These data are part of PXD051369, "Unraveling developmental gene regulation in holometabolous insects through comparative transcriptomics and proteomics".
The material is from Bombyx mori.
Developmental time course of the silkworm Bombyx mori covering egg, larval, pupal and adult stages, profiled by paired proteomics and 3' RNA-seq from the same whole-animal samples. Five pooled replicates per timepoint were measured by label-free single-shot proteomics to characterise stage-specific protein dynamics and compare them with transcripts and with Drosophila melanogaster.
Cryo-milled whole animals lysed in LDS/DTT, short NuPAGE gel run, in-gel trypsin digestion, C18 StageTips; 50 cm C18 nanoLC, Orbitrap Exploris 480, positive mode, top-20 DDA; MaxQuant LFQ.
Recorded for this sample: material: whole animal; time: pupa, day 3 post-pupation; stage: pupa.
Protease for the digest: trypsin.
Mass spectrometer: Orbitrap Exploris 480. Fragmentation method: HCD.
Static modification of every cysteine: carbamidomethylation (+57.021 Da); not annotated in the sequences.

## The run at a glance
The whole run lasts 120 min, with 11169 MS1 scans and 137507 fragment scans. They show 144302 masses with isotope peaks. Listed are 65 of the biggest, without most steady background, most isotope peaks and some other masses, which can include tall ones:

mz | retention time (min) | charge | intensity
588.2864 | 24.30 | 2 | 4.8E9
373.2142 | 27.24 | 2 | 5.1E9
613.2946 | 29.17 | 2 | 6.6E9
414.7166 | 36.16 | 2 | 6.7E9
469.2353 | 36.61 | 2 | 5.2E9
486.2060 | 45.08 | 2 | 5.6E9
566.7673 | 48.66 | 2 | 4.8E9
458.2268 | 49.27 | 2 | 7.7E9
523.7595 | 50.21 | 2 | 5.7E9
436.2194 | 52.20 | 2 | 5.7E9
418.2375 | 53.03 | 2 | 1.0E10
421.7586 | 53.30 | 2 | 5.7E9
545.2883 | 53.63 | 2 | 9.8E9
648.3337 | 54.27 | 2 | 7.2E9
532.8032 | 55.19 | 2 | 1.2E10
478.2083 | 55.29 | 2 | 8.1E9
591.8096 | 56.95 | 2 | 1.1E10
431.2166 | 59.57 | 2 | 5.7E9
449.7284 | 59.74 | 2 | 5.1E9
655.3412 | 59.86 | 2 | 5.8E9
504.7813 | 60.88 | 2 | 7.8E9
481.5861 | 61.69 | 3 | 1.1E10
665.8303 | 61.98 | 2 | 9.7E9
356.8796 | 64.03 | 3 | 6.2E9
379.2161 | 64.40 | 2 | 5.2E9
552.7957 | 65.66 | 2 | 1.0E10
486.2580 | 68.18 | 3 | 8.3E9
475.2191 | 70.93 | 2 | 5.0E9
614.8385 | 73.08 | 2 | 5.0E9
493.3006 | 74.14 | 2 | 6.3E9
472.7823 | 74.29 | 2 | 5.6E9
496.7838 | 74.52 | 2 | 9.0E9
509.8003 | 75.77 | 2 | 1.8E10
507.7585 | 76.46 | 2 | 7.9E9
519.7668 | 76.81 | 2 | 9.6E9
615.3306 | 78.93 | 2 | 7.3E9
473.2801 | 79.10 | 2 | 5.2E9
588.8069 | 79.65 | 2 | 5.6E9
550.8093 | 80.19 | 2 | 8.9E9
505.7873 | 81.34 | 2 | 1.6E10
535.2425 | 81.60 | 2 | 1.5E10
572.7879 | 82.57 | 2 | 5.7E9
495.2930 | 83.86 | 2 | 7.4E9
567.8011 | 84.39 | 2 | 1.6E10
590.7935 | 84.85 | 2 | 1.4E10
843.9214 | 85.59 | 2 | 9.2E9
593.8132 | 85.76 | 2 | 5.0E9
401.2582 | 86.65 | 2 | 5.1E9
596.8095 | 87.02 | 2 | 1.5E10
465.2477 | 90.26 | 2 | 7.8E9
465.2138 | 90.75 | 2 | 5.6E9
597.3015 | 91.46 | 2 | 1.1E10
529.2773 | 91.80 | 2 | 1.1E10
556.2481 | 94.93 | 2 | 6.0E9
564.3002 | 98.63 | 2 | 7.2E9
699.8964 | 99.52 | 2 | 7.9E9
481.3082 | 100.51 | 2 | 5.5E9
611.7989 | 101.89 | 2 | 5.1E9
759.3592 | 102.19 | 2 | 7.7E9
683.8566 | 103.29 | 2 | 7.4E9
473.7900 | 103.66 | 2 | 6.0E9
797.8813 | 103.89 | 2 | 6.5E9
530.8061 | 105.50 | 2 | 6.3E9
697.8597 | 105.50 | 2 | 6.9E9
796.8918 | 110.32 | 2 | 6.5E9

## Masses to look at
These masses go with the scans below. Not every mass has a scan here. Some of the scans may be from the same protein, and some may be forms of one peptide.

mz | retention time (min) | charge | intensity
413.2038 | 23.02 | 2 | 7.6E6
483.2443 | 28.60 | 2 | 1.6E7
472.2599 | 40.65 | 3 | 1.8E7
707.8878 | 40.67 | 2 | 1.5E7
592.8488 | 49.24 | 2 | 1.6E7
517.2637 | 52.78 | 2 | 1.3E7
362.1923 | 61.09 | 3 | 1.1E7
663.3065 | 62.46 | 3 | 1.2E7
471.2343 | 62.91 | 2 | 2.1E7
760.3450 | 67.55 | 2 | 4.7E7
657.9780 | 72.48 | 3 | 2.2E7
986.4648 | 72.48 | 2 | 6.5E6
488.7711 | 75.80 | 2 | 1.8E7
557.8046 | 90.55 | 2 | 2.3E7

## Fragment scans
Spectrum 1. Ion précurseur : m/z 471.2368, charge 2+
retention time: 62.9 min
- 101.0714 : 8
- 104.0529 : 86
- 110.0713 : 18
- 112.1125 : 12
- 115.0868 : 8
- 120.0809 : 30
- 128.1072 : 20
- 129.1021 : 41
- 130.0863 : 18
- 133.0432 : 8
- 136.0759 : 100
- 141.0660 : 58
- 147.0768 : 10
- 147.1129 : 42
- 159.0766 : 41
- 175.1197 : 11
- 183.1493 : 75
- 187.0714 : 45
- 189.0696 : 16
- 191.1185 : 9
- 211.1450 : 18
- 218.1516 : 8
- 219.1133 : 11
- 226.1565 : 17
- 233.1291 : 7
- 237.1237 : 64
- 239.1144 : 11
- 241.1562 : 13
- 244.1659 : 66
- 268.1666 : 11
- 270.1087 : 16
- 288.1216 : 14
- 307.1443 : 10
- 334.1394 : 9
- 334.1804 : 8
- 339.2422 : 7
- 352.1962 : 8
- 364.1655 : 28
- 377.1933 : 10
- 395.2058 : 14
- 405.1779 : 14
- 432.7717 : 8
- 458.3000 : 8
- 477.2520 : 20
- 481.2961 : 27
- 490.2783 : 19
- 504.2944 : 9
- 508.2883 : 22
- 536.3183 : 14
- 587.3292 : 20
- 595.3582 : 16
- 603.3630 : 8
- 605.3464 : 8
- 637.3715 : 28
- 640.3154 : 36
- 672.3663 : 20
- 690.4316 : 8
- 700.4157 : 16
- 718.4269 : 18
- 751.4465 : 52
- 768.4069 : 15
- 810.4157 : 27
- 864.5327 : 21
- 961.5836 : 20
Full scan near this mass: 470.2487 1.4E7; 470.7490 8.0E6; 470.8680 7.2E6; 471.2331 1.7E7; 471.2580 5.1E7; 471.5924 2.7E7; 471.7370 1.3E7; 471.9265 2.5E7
Candidate: MGIYLGCK
Probability: 90%
Competing matches: none
From: ATP-dependent 6-phosphofructokinase (A0A8R2LUF1)
Fragment ions: immonium M (104.0529), y(1)-H2O (129.1021), y(1)-NH3 (130.0863), immonium C(cam) (133.0432), immonium Y (136.0759), y(1) (147.1129), b(2) (189.0696), y(2) (307.1443), y(3) (364.1655), y(4) (477.2520), y(5) (640.3154), y(7) (810.4157)
Probable second peptide in the scan: ADTYPIGVHTLPK (3+, m/z 471.26): b(2) (187.0714), y(2) (244.1659), b(3) (288.1216), y(4) (458.3000), y(5) (595.3582), y(7) (751.4465), y(8) (864.5327), y(9) (961.5836)

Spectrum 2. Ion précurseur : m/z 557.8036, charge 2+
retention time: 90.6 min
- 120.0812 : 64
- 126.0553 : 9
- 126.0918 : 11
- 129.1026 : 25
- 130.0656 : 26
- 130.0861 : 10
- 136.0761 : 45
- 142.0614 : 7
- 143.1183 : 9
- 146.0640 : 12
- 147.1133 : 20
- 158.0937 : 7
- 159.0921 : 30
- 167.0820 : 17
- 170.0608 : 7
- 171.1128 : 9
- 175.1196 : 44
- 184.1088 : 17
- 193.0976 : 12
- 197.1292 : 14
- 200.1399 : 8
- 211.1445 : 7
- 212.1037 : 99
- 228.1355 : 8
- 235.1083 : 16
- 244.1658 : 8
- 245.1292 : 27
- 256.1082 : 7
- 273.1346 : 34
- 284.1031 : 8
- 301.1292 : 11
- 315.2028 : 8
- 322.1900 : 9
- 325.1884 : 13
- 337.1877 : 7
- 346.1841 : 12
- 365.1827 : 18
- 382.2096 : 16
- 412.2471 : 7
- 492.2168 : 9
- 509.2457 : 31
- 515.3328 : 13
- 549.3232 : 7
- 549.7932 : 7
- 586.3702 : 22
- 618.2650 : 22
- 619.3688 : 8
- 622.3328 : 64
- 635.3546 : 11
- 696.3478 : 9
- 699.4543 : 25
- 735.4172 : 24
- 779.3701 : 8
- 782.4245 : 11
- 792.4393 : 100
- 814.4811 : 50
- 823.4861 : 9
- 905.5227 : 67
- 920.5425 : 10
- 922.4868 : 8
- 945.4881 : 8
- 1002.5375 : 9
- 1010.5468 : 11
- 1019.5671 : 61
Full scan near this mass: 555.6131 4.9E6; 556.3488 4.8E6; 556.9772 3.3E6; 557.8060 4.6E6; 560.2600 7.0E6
Candidate: NWDLAVQLR
Probability: 99%
Competing matches: none
From: ATP-dependent 6-phosphofructokinase (A0A8R2LUF1)
Fragment ions: y(1)-NH3 (158.0937), immonium W (159.0921), y(1) (175.1196), a(2) (273.1346), b(2)-NH3 (284.1031), b(2) (301.1292), y(4) (515.3328), y(5) (586.3702), y(6) (699.4543), y(7) (814.4811), b(8)-H2O (922.4868)

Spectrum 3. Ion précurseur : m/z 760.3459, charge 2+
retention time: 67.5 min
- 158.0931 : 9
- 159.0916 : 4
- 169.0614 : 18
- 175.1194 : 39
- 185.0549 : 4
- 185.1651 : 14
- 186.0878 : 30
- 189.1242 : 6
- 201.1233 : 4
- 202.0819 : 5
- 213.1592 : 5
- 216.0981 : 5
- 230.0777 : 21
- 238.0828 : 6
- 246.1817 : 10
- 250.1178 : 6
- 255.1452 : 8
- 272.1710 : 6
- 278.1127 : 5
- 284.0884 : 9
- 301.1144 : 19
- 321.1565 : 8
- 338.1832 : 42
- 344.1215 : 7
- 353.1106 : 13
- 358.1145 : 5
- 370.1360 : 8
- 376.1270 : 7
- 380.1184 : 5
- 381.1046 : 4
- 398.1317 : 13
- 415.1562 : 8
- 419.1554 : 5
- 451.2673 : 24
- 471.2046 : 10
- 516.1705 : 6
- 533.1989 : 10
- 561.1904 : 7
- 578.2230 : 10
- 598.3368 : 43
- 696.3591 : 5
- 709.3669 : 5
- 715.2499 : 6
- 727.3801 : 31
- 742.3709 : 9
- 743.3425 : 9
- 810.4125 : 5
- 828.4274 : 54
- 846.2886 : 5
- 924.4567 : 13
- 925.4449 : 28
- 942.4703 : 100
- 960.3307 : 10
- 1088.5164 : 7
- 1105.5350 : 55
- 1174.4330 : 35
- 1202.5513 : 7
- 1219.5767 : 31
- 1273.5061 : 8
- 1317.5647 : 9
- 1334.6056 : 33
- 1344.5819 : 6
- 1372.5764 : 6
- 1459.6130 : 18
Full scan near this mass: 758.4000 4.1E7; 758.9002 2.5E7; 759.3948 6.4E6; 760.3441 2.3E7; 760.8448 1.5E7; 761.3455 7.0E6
Candidate: ANDNYNTEFIYR
Probability: 99%
Competing matches: none
From: ATP-dependent 6-phosphofructokinase (A0A8R2LUF1)
Fragment ions: a(2) (158.0931), b(2)-NH3 (169.0614), y(1) (175.1194), b(2) (186.0878), int(ND-CO) (202.0819), int(NT) (216.0981), int(ND) (230.0777), int(NY-CO) (250.1178), int(NY) (278.1127), b(3)-NH3 (284.0884), b(3) (301.1144), y(2)-NH3 (321.1565), y(2) (338.1832), int(NDN) (344.1215), b(4)-NH3 (398.1317), b(4) (415.1562), y(3) (451.2673), b(5)-NH3 (561.1904), b(5) (578.2230), y(4) (598.3368), y(5)-H2O (709.3669), y(5) (727.3801), y(6)-H2O (810.4125), y(6) (828.4274), y(7)-H2O (924.4567), y(7)-NH3 (925.4449), y(7) (942.4703), y(8)-NH3 (1088.5164), y(8) (1105.5350), y(9)-NH3 (1202.5513), y(9) (1219.5767), y(10) (1334.6056)

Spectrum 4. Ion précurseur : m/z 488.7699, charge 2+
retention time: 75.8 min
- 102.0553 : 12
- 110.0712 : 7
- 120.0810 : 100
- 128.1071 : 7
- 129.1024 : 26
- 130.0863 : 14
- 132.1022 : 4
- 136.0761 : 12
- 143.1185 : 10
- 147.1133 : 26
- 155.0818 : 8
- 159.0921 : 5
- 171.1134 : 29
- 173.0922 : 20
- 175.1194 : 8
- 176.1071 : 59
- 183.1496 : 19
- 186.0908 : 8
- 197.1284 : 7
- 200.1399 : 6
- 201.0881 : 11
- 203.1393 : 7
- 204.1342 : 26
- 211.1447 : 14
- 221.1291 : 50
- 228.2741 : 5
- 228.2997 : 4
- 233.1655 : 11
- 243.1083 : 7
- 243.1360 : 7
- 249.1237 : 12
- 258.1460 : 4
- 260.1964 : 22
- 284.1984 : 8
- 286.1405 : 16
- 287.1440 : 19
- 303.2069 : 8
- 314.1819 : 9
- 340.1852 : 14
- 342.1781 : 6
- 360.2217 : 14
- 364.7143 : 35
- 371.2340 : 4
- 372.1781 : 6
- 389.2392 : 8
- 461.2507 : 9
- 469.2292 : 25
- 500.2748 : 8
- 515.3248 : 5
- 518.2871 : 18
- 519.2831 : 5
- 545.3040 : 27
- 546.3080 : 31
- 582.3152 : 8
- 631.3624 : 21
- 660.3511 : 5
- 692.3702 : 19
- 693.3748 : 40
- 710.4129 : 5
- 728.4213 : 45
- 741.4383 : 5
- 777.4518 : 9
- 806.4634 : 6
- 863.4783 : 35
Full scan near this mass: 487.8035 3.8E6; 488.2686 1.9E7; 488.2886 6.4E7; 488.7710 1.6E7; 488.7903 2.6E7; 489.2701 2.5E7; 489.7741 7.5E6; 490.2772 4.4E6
Candidate: FTPLEELK
Probability: 95%
Competing matches: none
From: ATP-dependent 6-phosphofructokinase (A0A8R2LUF1)
Fragment ions: immonium E (102.0553), immonium F (120.0810), y(1)-H2O (129.1024), y(1)-NH3 (130.0863), y(1) (147.1133), a(2) (221.1291), b(2) (249.1237), y(2) (260.1964), int(PLE) (340.1852), y(6) 2+ (364.7143), y(3)-H2O (371.2340), int(LEE) (372.1781), y(3) (389.2392), int(PLEE) (469.2292), y(4)-H2O (500.2748), y(4) (518.2871), int(PLEEL) (582.3152), y(5) (631.3624), y(6)-H2O (710.4129), y(6) (728.4213)

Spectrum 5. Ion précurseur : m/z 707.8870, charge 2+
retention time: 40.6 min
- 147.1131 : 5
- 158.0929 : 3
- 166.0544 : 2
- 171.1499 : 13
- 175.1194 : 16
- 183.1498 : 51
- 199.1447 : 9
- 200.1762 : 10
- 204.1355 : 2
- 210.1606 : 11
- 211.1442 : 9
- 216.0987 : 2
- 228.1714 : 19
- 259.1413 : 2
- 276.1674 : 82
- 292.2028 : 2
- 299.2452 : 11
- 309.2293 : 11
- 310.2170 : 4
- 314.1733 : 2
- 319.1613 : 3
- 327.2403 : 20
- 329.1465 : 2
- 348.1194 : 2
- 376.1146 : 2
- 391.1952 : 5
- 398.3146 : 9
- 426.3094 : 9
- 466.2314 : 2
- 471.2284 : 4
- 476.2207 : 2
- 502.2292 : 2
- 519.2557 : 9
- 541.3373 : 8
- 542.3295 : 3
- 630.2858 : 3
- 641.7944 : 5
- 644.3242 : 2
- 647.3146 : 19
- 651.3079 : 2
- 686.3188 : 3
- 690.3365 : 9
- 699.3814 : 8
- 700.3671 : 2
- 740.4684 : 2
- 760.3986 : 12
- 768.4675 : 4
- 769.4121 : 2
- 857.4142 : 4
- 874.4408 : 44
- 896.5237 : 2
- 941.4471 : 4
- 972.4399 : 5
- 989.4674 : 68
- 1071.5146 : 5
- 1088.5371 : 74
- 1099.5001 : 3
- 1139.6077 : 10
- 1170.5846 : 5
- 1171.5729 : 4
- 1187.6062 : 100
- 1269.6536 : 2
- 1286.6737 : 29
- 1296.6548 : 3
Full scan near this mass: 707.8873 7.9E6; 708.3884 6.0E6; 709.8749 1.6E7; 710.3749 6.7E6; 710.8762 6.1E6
Candidate: KVVVDNLQQDTR
Probability: 99%
Competing matches: none
From: ATP-dependent 6-phosphofructokinase (A0A8R2LUF1)
Fragment ions: y(1)-NH3 (158.0929), int(VV-CO) (171.1499), y(1) (175.1194), int(VV) (199.1447), a(2) (200.1762), b(2)-H2O (210.1606), b(2)-NH3 (211.1442), b(2) (228.1714), y(2)-NH3 (259.1413), y(2) (276.1674), a(3) (299.2452), b(3)-H2O (309.2293), b(3)-NH3 (310.2170), int(VVD) (314.1733), b(3) (327.2403), int(VDN) (329.1465), y(3) (391.1952), a(4) (398.3146), b(4) (426.3094), y(4)-NH3 (502.2292), y(4) (519.2557), b(5) (541.3373), y(5)-NH3 (630.2858), y(5) (647.3146), prec-NH3 2+ (699.3814), a(7) (740.4684), y(6) (760.3986), b(7) (768.4675), y(7)-NH3 (857.4142), y(7) (874.4408), b(8) (896.5237), y(8)-NH3 (972.4399), y(8) (989.4674), y(9)-NH3 (1071.5146), y(9) (1088.5371), b(10) (1139.6077), y(10)-NH3 (1170.5846), y(10) (1187.6062), y(11)-NH3 (1269.6536), y(11) (1286.6737)

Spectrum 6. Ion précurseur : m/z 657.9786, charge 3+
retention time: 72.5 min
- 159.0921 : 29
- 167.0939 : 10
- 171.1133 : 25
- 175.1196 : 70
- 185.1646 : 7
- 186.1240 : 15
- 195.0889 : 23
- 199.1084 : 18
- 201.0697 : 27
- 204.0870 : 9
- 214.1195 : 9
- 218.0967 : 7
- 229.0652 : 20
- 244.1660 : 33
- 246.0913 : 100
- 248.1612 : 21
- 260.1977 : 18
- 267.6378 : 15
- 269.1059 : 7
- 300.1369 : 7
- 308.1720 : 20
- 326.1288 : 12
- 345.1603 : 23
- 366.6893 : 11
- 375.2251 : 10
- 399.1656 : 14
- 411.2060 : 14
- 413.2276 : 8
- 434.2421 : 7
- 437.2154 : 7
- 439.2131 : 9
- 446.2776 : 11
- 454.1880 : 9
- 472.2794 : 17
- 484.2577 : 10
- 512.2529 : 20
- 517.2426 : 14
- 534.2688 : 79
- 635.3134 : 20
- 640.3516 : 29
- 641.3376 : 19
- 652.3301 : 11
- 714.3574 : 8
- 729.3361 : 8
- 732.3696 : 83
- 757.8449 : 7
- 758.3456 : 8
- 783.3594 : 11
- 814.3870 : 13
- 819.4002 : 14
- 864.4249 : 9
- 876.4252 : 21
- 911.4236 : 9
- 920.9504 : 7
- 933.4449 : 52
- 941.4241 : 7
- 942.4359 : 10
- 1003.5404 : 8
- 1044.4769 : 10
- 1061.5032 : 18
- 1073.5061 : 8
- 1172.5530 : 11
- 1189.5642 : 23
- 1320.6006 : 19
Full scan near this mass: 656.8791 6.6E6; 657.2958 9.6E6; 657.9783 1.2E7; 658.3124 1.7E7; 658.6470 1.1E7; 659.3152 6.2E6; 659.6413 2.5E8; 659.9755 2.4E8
Candidate: MNVLGHMQQGGSPTPFDR
Probability: 99%
Competing matches: none
From: ATP-dependent 6-phosphofructokinase (A0A8R2LUF1)
Fragment ions: int(GH-CO) (167.0939), int(LG) (171.1133), y(1) (175.1196), int(NV-CO) (186.1240), int(GH) (195.0889), int(PT) (199.1084), int(NV) (214.1195), a(2) (218.0967), b(2)-NH3 (229.0652), b(2) (246.0913), y(4) 2+ (267.6378), int(HM) (269.1059), int(LGH) (308.1720), int(GHM) (326.1288), b(3) (345.1603), y(6) 2+ (366.6893), y(3) (437.2154), int(LGHM) (439.2131), int(GHMQ) (454.1880), y(4)-NH3 (517.2426), y(4) (534.2688), y(5) (635.3134), b(6) (652.3301), y(6)-H2O (714.3574), y(13) 2+ (729.3361), y(6) (732.3696), y(14) 2+ (757.8449), y(14) 2+ isotope (758.3456), b(7) (783.3594), y(15) 2+ (814.3870), y(7) (819.4002), y(8) (876.4252), b(8) (911.4236), y(17) 2+ (920.9504), y(9) (933.4449), y(10)-NH3 (1044.4769), y(10) (1061.5032), y(11) (1189.5642), y(12) (1320.6006)

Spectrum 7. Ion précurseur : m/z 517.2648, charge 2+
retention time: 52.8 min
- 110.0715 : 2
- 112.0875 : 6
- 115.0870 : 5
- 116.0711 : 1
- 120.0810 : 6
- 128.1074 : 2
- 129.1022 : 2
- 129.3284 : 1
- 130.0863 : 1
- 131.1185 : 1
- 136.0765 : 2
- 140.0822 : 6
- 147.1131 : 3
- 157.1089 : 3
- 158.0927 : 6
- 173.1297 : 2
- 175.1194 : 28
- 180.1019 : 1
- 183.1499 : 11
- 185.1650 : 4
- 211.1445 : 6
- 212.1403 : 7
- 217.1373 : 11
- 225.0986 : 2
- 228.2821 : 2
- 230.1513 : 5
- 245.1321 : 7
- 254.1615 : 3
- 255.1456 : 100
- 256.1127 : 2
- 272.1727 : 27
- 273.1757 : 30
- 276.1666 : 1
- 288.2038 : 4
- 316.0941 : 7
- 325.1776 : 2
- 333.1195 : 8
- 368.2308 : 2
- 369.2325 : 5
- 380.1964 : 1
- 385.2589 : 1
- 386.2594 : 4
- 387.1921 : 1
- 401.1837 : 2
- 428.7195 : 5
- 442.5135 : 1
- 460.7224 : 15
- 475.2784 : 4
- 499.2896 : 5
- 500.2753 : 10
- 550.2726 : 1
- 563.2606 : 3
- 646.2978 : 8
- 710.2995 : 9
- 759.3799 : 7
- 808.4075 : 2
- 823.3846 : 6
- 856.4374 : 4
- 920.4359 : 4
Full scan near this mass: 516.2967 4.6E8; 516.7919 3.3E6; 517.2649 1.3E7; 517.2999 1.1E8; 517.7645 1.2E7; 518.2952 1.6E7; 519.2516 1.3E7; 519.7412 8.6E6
Candidate: LPLM[Oxidation]ECVR
Probability: 99%
Competing matches: none
From: ATP-dependent 6-phosphofructokinase (A0A8R2LUF1)
Fragment ions: immonium R-NH3 (112.0875), y(1)-H2O (157.1089), y(1)-NH3 (158.0927), y(1) (175.1194), a(2) (183.1499), b(2) (211.1445), y(7)-CH4SO 2+ (428.7195), y(7) 2+ (460.7224), y(4) (563.2606), y(5)-CH4SO (646.2978), y(5) (710.2995), y(6)-CH4SO (759.3799), y(6) (823.3846), y(7)-CH4SO (856.4374), y(7) (920.4359)

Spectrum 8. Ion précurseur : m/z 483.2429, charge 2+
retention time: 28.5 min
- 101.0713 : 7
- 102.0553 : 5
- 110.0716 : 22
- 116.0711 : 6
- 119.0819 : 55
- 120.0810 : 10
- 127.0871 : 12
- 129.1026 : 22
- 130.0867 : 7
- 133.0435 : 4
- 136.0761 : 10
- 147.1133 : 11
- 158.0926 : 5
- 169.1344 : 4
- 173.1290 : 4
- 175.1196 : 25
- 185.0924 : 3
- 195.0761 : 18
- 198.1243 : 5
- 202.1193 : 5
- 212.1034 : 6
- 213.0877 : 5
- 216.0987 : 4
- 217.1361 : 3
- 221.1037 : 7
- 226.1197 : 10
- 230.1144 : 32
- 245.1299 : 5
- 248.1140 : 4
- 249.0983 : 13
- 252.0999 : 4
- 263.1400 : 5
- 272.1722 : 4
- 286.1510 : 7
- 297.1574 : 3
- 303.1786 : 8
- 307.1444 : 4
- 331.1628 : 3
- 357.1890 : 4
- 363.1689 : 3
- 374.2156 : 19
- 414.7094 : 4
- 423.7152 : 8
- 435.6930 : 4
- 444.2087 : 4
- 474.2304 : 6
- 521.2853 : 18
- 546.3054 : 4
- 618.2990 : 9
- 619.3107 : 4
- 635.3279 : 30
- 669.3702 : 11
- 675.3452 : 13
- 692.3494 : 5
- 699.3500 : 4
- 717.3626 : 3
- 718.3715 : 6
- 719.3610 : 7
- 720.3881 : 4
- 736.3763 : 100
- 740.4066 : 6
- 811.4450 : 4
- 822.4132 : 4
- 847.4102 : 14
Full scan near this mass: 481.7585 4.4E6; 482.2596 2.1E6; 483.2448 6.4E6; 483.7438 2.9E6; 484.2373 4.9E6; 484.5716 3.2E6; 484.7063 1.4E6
Candidate: TQTNFAQR
Probability: 99%
Competing matches: none
From: ATP-dependent 6-phosphofructokinase (A0A8R2LUF1)
Fragment ions: immonium Q (101.0713), immonium F (120.0810), y(1)-NH3 (158.0926), y(1) (175.1196), a(2) (202.1193), b(2)-H2O (212.1034), b(2)-NH3 (213.0877), int(TN) (216.0987), b(2) (230.1144), y(2)-NH3 (286.1510), y(2) (303.1786), b(3) (331.1628), y(3)-NH3 (357.1890), int(TNF) (363.1689), y(3) (374.2156), y(7)-H2O 2+ (423.7152), y(4) (521.2853), y(5)-NH3 (618.2990), y(5) (635.3279), y(6)-H2O (718.3715), y(6) (736.3763), y(7)-NH3 (847.4102)

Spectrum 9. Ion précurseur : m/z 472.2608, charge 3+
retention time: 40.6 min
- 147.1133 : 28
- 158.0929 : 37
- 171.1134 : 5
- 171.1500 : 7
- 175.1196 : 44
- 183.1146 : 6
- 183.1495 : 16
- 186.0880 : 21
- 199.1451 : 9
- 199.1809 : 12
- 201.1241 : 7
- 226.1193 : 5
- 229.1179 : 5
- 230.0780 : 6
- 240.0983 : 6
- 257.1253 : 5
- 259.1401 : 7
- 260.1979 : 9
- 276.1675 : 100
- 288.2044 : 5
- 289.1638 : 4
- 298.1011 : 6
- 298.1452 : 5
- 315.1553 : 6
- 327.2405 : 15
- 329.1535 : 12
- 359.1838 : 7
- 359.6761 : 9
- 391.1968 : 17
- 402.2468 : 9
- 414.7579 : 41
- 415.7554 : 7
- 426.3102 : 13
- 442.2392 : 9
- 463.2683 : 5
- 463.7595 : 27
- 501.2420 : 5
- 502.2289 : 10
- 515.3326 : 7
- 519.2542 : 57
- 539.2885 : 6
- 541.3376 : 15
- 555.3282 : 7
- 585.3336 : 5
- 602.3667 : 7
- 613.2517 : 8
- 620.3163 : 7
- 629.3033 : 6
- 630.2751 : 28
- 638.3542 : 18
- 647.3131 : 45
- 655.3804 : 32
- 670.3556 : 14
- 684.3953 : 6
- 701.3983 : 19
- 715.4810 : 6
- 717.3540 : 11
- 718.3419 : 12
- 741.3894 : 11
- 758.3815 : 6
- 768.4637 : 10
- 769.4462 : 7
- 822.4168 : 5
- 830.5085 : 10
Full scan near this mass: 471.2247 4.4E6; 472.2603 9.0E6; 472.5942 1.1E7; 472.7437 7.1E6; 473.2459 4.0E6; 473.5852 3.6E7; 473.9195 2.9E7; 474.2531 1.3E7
Same neutral mass as scan 5, at another charge and at about the same time. Recurring here: scan 5's b(4), b(5), b(7), y(1), y(2), y(3), y(4) and y(5).
Candidate: KVVVDNLQQDTR
Probability: 99%
Competing matches: none
From: ATP-dependent 6-phosphofructokinase (A0A8R2LUF1)
Fragment ions: y(1)-NH3 (158.0929), int(VV-CO) (171.1500), y(1) (175.1196), int(VV) (199.1451), int(DN) (230.0780), int(QQ) (257.1253), y(2)-NH3 (259.1401), y(2) (276.1675), y(5)-H2O 2+ (315.1553), b(3) (327.2405), y(3) (391.1968), b(4) (426.3102), y(4)-H2O (501.2420), y(4)-NH3 (502.2289), y(4) (519.2542), b(5) (541.3376), y(5)-H2O (629.3033), b(6)-NH3 (638.3542), y(5) (647.3131), b(6) (655.3804), b(7) (768.4637)

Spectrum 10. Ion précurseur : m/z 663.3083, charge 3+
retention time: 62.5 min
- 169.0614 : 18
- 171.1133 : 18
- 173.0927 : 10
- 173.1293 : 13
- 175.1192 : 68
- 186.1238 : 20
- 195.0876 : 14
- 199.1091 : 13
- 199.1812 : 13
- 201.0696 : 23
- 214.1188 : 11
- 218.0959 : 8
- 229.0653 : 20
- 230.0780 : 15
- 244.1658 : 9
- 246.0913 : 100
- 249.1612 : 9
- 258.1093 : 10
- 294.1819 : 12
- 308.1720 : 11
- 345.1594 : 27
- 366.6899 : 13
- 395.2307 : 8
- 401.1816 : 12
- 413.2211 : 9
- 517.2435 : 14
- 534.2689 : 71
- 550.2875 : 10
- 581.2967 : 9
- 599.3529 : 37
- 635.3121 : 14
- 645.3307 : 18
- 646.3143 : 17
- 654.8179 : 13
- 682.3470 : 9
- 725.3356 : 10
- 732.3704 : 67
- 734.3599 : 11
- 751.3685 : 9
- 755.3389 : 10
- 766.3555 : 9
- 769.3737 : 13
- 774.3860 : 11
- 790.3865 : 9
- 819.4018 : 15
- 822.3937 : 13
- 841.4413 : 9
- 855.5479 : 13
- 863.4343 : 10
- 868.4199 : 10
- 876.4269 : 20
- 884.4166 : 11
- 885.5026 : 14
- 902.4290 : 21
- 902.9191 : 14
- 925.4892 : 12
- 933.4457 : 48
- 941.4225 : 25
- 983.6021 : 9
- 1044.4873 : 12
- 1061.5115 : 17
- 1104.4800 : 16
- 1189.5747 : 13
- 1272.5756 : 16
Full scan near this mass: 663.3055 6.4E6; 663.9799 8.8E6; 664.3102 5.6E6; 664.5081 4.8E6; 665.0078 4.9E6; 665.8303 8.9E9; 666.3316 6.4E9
Compared with scan 6, this peptide measures about 15.99 Da heavier. Recurring here: scan 6's y(5), y(6), y(6) 2+, y(7), y(8), y(9), y(10) and y(11). Moved by the same mass, divided by the ion's charge: scan 6's y(15) 2+ to 822.3937.
Candidate: MNVLGHM[Oxidation]QQGGSPTPFDR
Probability: 99%
Competing matches: none
From: ATP-dependent 6-phosphofructokinase (A0A8R2LUF1)
Fragment ions: int(LG) (171.1133), y(1) (175.1192), int(NV-CO) (186.1238), int(GH) (195.0876), int(PT) (199.1091), int(NV) (214.1188), a(2) (218.0959), b(2)-NH3 (229.0653), b(2) (246.0913), int(LGH) (308.1720), b(3) (345.1594), y(6) 2+ (366.6899), y(4)-NH3 (517.2435), y(4) (534.2689), y(5) (635.3121), y(6) (732.3704), y(15)-CH4SO 2+ (790.3865), y(7) (819.4018), y(15) 2+ (822.3937), y(8) (876.4269), y(9) (933.4457), y(10)-NH3 (1044.4873), y(10) (1061.5115), y(11) (1189.5747)

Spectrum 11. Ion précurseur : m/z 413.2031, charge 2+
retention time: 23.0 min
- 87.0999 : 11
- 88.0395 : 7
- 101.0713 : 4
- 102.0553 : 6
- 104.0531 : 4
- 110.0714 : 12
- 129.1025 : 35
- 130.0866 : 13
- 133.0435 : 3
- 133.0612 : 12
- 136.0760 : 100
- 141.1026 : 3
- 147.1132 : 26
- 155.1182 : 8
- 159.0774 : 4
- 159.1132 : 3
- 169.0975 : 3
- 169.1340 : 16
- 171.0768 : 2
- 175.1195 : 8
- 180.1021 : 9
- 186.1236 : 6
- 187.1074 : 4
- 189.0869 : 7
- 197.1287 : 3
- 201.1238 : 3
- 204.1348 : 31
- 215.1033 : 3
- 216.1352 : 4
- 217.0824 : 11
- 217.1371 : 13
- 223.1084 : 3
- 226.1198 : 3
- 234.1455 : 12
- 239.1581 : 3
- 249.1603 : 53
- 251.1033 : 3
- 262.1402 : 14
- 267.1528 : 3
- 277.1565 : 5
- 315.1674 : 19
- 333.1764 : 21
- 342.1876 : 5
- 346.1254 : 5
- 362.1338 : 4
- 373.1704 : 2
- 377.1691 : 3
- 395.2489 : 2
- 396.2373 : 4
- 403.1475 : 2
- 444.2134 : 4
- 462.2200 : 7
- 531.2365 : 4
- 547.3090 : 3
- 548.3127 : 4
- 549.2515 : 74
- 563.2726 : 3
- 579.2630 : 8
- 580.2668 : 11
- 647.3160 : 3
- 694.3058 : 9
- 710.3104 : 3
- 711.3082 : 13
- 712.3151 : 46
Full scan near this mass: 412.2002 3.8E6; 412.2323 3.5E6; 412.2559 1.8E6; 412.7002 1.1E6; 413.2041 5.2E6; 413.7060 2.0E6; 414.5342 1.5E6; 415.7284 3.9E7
Candidate: LYSEEGK
Probability: 98%
Competing matches: none
From: ATP-dependent 6-phosphofructokinase (A0A8R2LUF1)
Fragment ions: immonium E (102.0553), y(1)-H2O (129.1025), y(1)-NH3 (130.0866), immonium Y (136.0760), y(1) (147.1132), y(2)-H2O (186.1236), y(2)-NH3 (187.1074), int(SE-CO) (189.0869), y(2) (204.1348), int(SE) (217.0824), int(YS-CO) (223.1084), a(2) (249.1603), int(YS) (251.1033), b(2) (277.1565), y(3)-H2O (315.1674), y(3) (333.1764), int(SEE) (346.1254), int(SEEG) (403.1475), y(4)-H2O (444.2134), y(4) (462.2200), y(5)-H2O (531.2365), y(5) (549.2515), y(6)-H2O (694.3058), y(6) (712.3151)

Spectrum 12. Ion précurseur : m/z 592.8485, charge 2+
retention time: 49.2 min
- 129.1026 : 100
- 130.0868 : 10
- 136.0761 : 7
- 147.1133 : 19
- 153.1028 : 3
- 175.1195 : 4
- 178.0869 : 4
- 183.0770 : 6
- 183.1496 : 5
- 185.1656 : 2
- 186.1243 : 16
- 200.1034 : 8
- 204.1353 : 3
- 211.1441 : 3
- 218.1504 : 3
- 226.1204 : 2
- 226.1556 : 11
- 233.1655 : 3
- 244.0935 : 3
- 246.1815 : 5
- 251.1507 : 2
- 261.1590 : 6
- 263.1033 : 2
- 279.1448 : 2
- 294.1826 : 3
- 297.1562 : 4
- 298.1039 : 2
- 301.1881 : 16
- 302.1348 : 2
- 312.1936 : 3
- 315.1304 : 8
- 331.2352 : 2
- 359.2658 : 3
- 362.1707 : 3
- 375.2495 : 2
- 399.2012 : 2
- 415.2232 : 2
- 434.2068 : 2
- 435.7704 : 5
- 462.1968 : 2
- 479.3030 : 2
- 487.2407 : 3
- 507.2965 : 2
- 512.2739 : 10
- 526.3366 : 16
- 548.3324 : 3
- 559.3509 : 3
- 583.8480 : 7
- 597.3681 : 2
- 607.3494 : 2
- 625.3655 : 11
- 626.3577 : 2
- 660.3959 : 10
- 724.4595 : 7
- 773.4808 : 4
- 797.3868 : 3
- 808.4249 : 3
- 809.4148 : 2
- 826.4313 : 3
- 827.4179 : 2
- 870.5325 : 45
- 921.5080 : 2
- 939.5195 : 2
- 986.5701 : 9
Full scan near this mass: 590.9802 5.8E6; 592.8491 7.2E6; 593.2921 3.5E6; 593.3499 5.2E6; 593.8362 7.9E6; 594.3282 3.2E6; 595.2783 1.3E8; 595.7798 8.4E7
Candidate: EGKPITAELVK
Probability: 99%
Competing matches: none
From: ATP-dependent 6-phosphofructokinase (A0A8R2LUF1)
Fragment ions: y(1)-H2O (129.1026), y(1)-NH3 (130.0868), y(1) (147.1133), y(2) (246.1815), int(PIT-H2O) (294.1826), b(3)-H2O (297.1562), int(TAE) (302.1348), int(PIT) (312.1936), y(3) (359.2658), int(ITAE) (415.2232), y(8) 2+ (435.7704), b(5)-H2O (507.2965), int(PITAE) (512.2739), y(5) (559.3509), prec-H2O 2+ (583.8480), b(6) (626.3577), y(6) (660.3959), y(7) (773.4808), b(8)-H2O (808.4249), b(8)-NH3 (809.4148), b(8) (826.4313), y(8) (870.5325), b(9)-H2O (921.5080), b(9) (939.5195)

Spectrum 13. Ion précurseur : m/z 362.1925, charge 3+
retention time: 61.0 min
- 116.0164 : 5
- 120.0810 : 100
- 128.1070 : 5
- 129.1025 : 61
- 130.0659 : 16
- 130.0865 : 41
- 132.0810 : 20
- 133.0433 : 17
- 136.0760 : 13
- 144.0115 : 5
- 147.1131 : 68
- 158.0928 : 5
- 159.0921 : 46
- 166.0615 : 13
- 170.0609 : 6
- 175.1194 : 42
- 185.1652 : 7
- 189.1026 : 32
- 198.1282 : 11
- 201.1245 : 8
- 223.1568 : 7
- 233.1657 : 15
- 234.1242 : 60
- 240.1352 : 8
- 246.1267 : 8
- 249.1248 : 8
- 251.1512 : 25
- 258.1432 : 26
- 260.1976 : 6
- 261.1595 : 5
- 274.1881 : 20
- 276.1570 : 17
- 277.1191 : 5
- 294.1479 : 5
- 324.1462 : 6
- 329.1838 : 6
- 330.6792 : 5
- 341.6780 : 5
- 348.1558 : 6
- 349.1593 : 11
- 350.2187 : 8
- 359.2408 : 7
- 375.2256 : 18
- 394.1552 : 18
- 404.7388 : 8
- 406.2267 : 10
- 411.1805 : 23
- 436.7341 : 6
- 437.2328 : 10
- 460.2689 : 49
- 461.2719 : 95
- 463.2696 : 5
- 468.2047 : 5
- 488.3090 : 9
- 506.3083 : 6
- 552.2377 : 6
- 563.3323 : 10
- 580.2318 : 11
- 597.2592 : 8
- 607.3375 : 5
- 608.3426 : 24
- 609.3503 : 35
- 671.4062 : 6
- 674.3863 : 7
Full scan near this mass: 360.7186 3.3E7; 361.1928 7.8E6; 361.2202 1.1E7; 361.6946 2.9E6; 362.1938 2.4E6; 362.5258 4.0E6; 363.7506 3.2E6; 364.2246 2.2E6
Candidate: CLHWLVEK
Probability: 99%
Competing matches: none
From: ATP-dependent 6-phosphofructokinase (A0A8R2LUF1)
Fragment ions: y(1)-H2O (129.1025), y(2)-NH3 2+ (130.0659), y(1)-NH3 (130.0865), a(1) (133.0433), y(1) (147.1131), immonium W (159.0921), a(2) (246.1267), y(2)-H2O (258.1432), y(2) (276.1570), y(5)-NH3 2+ (329.1838), y(3) (375.2256), y(6) 2+ (406.2267), b(3) (411.1805), int(LHW) (437.2328), y(4) (488.3090), b(4) (597.2592), y(5) (674.3863)

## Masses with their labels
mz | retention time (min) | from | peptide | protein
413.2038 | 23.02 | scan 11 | LYSEEGK | ATP-dependent 6-phosphofructokinase (A0A8R2LUF1)
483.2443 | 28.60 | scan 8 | TQTNFAQR | ATP-dependent 6-phosphofructokinase (A0A8R2LUF1)
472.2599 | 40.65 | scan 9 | KVVVDNLQQDTR | ATP-dependent 6-phosphofructokinase (A0A8R2LUF1)
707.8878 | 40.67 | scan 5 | KVVVDNLQQDTR | ATP-dependent 6-phosphofructokinase (A0A8R2LUF1)
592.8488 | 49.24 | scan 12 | EGKPITAELVK | ATP-dependent 6-phosphofructokinase (A0A8R2LUF1)
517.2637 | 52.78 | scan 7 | LPLM[Oxidation]ECVR | ATP-dependent 6-phosphofructokinase (A0A8R2LUF1)
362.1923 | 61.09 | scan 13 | CLHWLVEK | ATP-dependent 6-phosphofructokinase (A0A8R2LUF1)
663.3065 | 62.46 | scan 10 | MNVLGHM[Oxidation]QQGGSPTPFDR | ATP-dependent 6-phosphofructokinase (A0A8R2LUF1)
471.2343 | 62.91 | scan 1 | MGIYLGCK | ATP-dependent 6-phosphofructokinase (A0A8R2LUF1)
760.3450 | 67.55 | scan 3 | ANDNYNTEFIYR | ATP-dependent 6-phosphofructokinase (A0A8R2LUF1)
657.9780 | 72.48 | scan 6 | MNVLGHMQQGGSPTPFDR | ATP-dependent 6-phosphofructokinase (A0A8R2LUF1)
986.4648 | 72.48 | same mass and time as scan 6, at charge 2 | MNVLGHMQQGGSPTPFDR | ATP-dependent 6-phosphofructokinase (A0A8R2LUF1)
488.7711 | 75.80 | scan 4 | FTPLEELK | ATP-dependent 6-phosphofructokinase (A0A8R2LUF1)
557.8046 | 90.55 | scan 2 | NWDLAVQLR | ATP-dependent 6-phosphofructokinase (A0A8R2LUF1)

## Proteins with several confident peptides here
- Scans 1, 2, 3, 4, 5, 6, 7, 8, 9, 10, 11, 12 and 13: 11 peptides of ATP-dependent 6-phosphofructokinase (A0A8R2LUF1). These scans cover residues 42-49, 272-294, 348-355, 368-376, 640-658, 665-682, 692-699 and 723-738 of its 782 residues.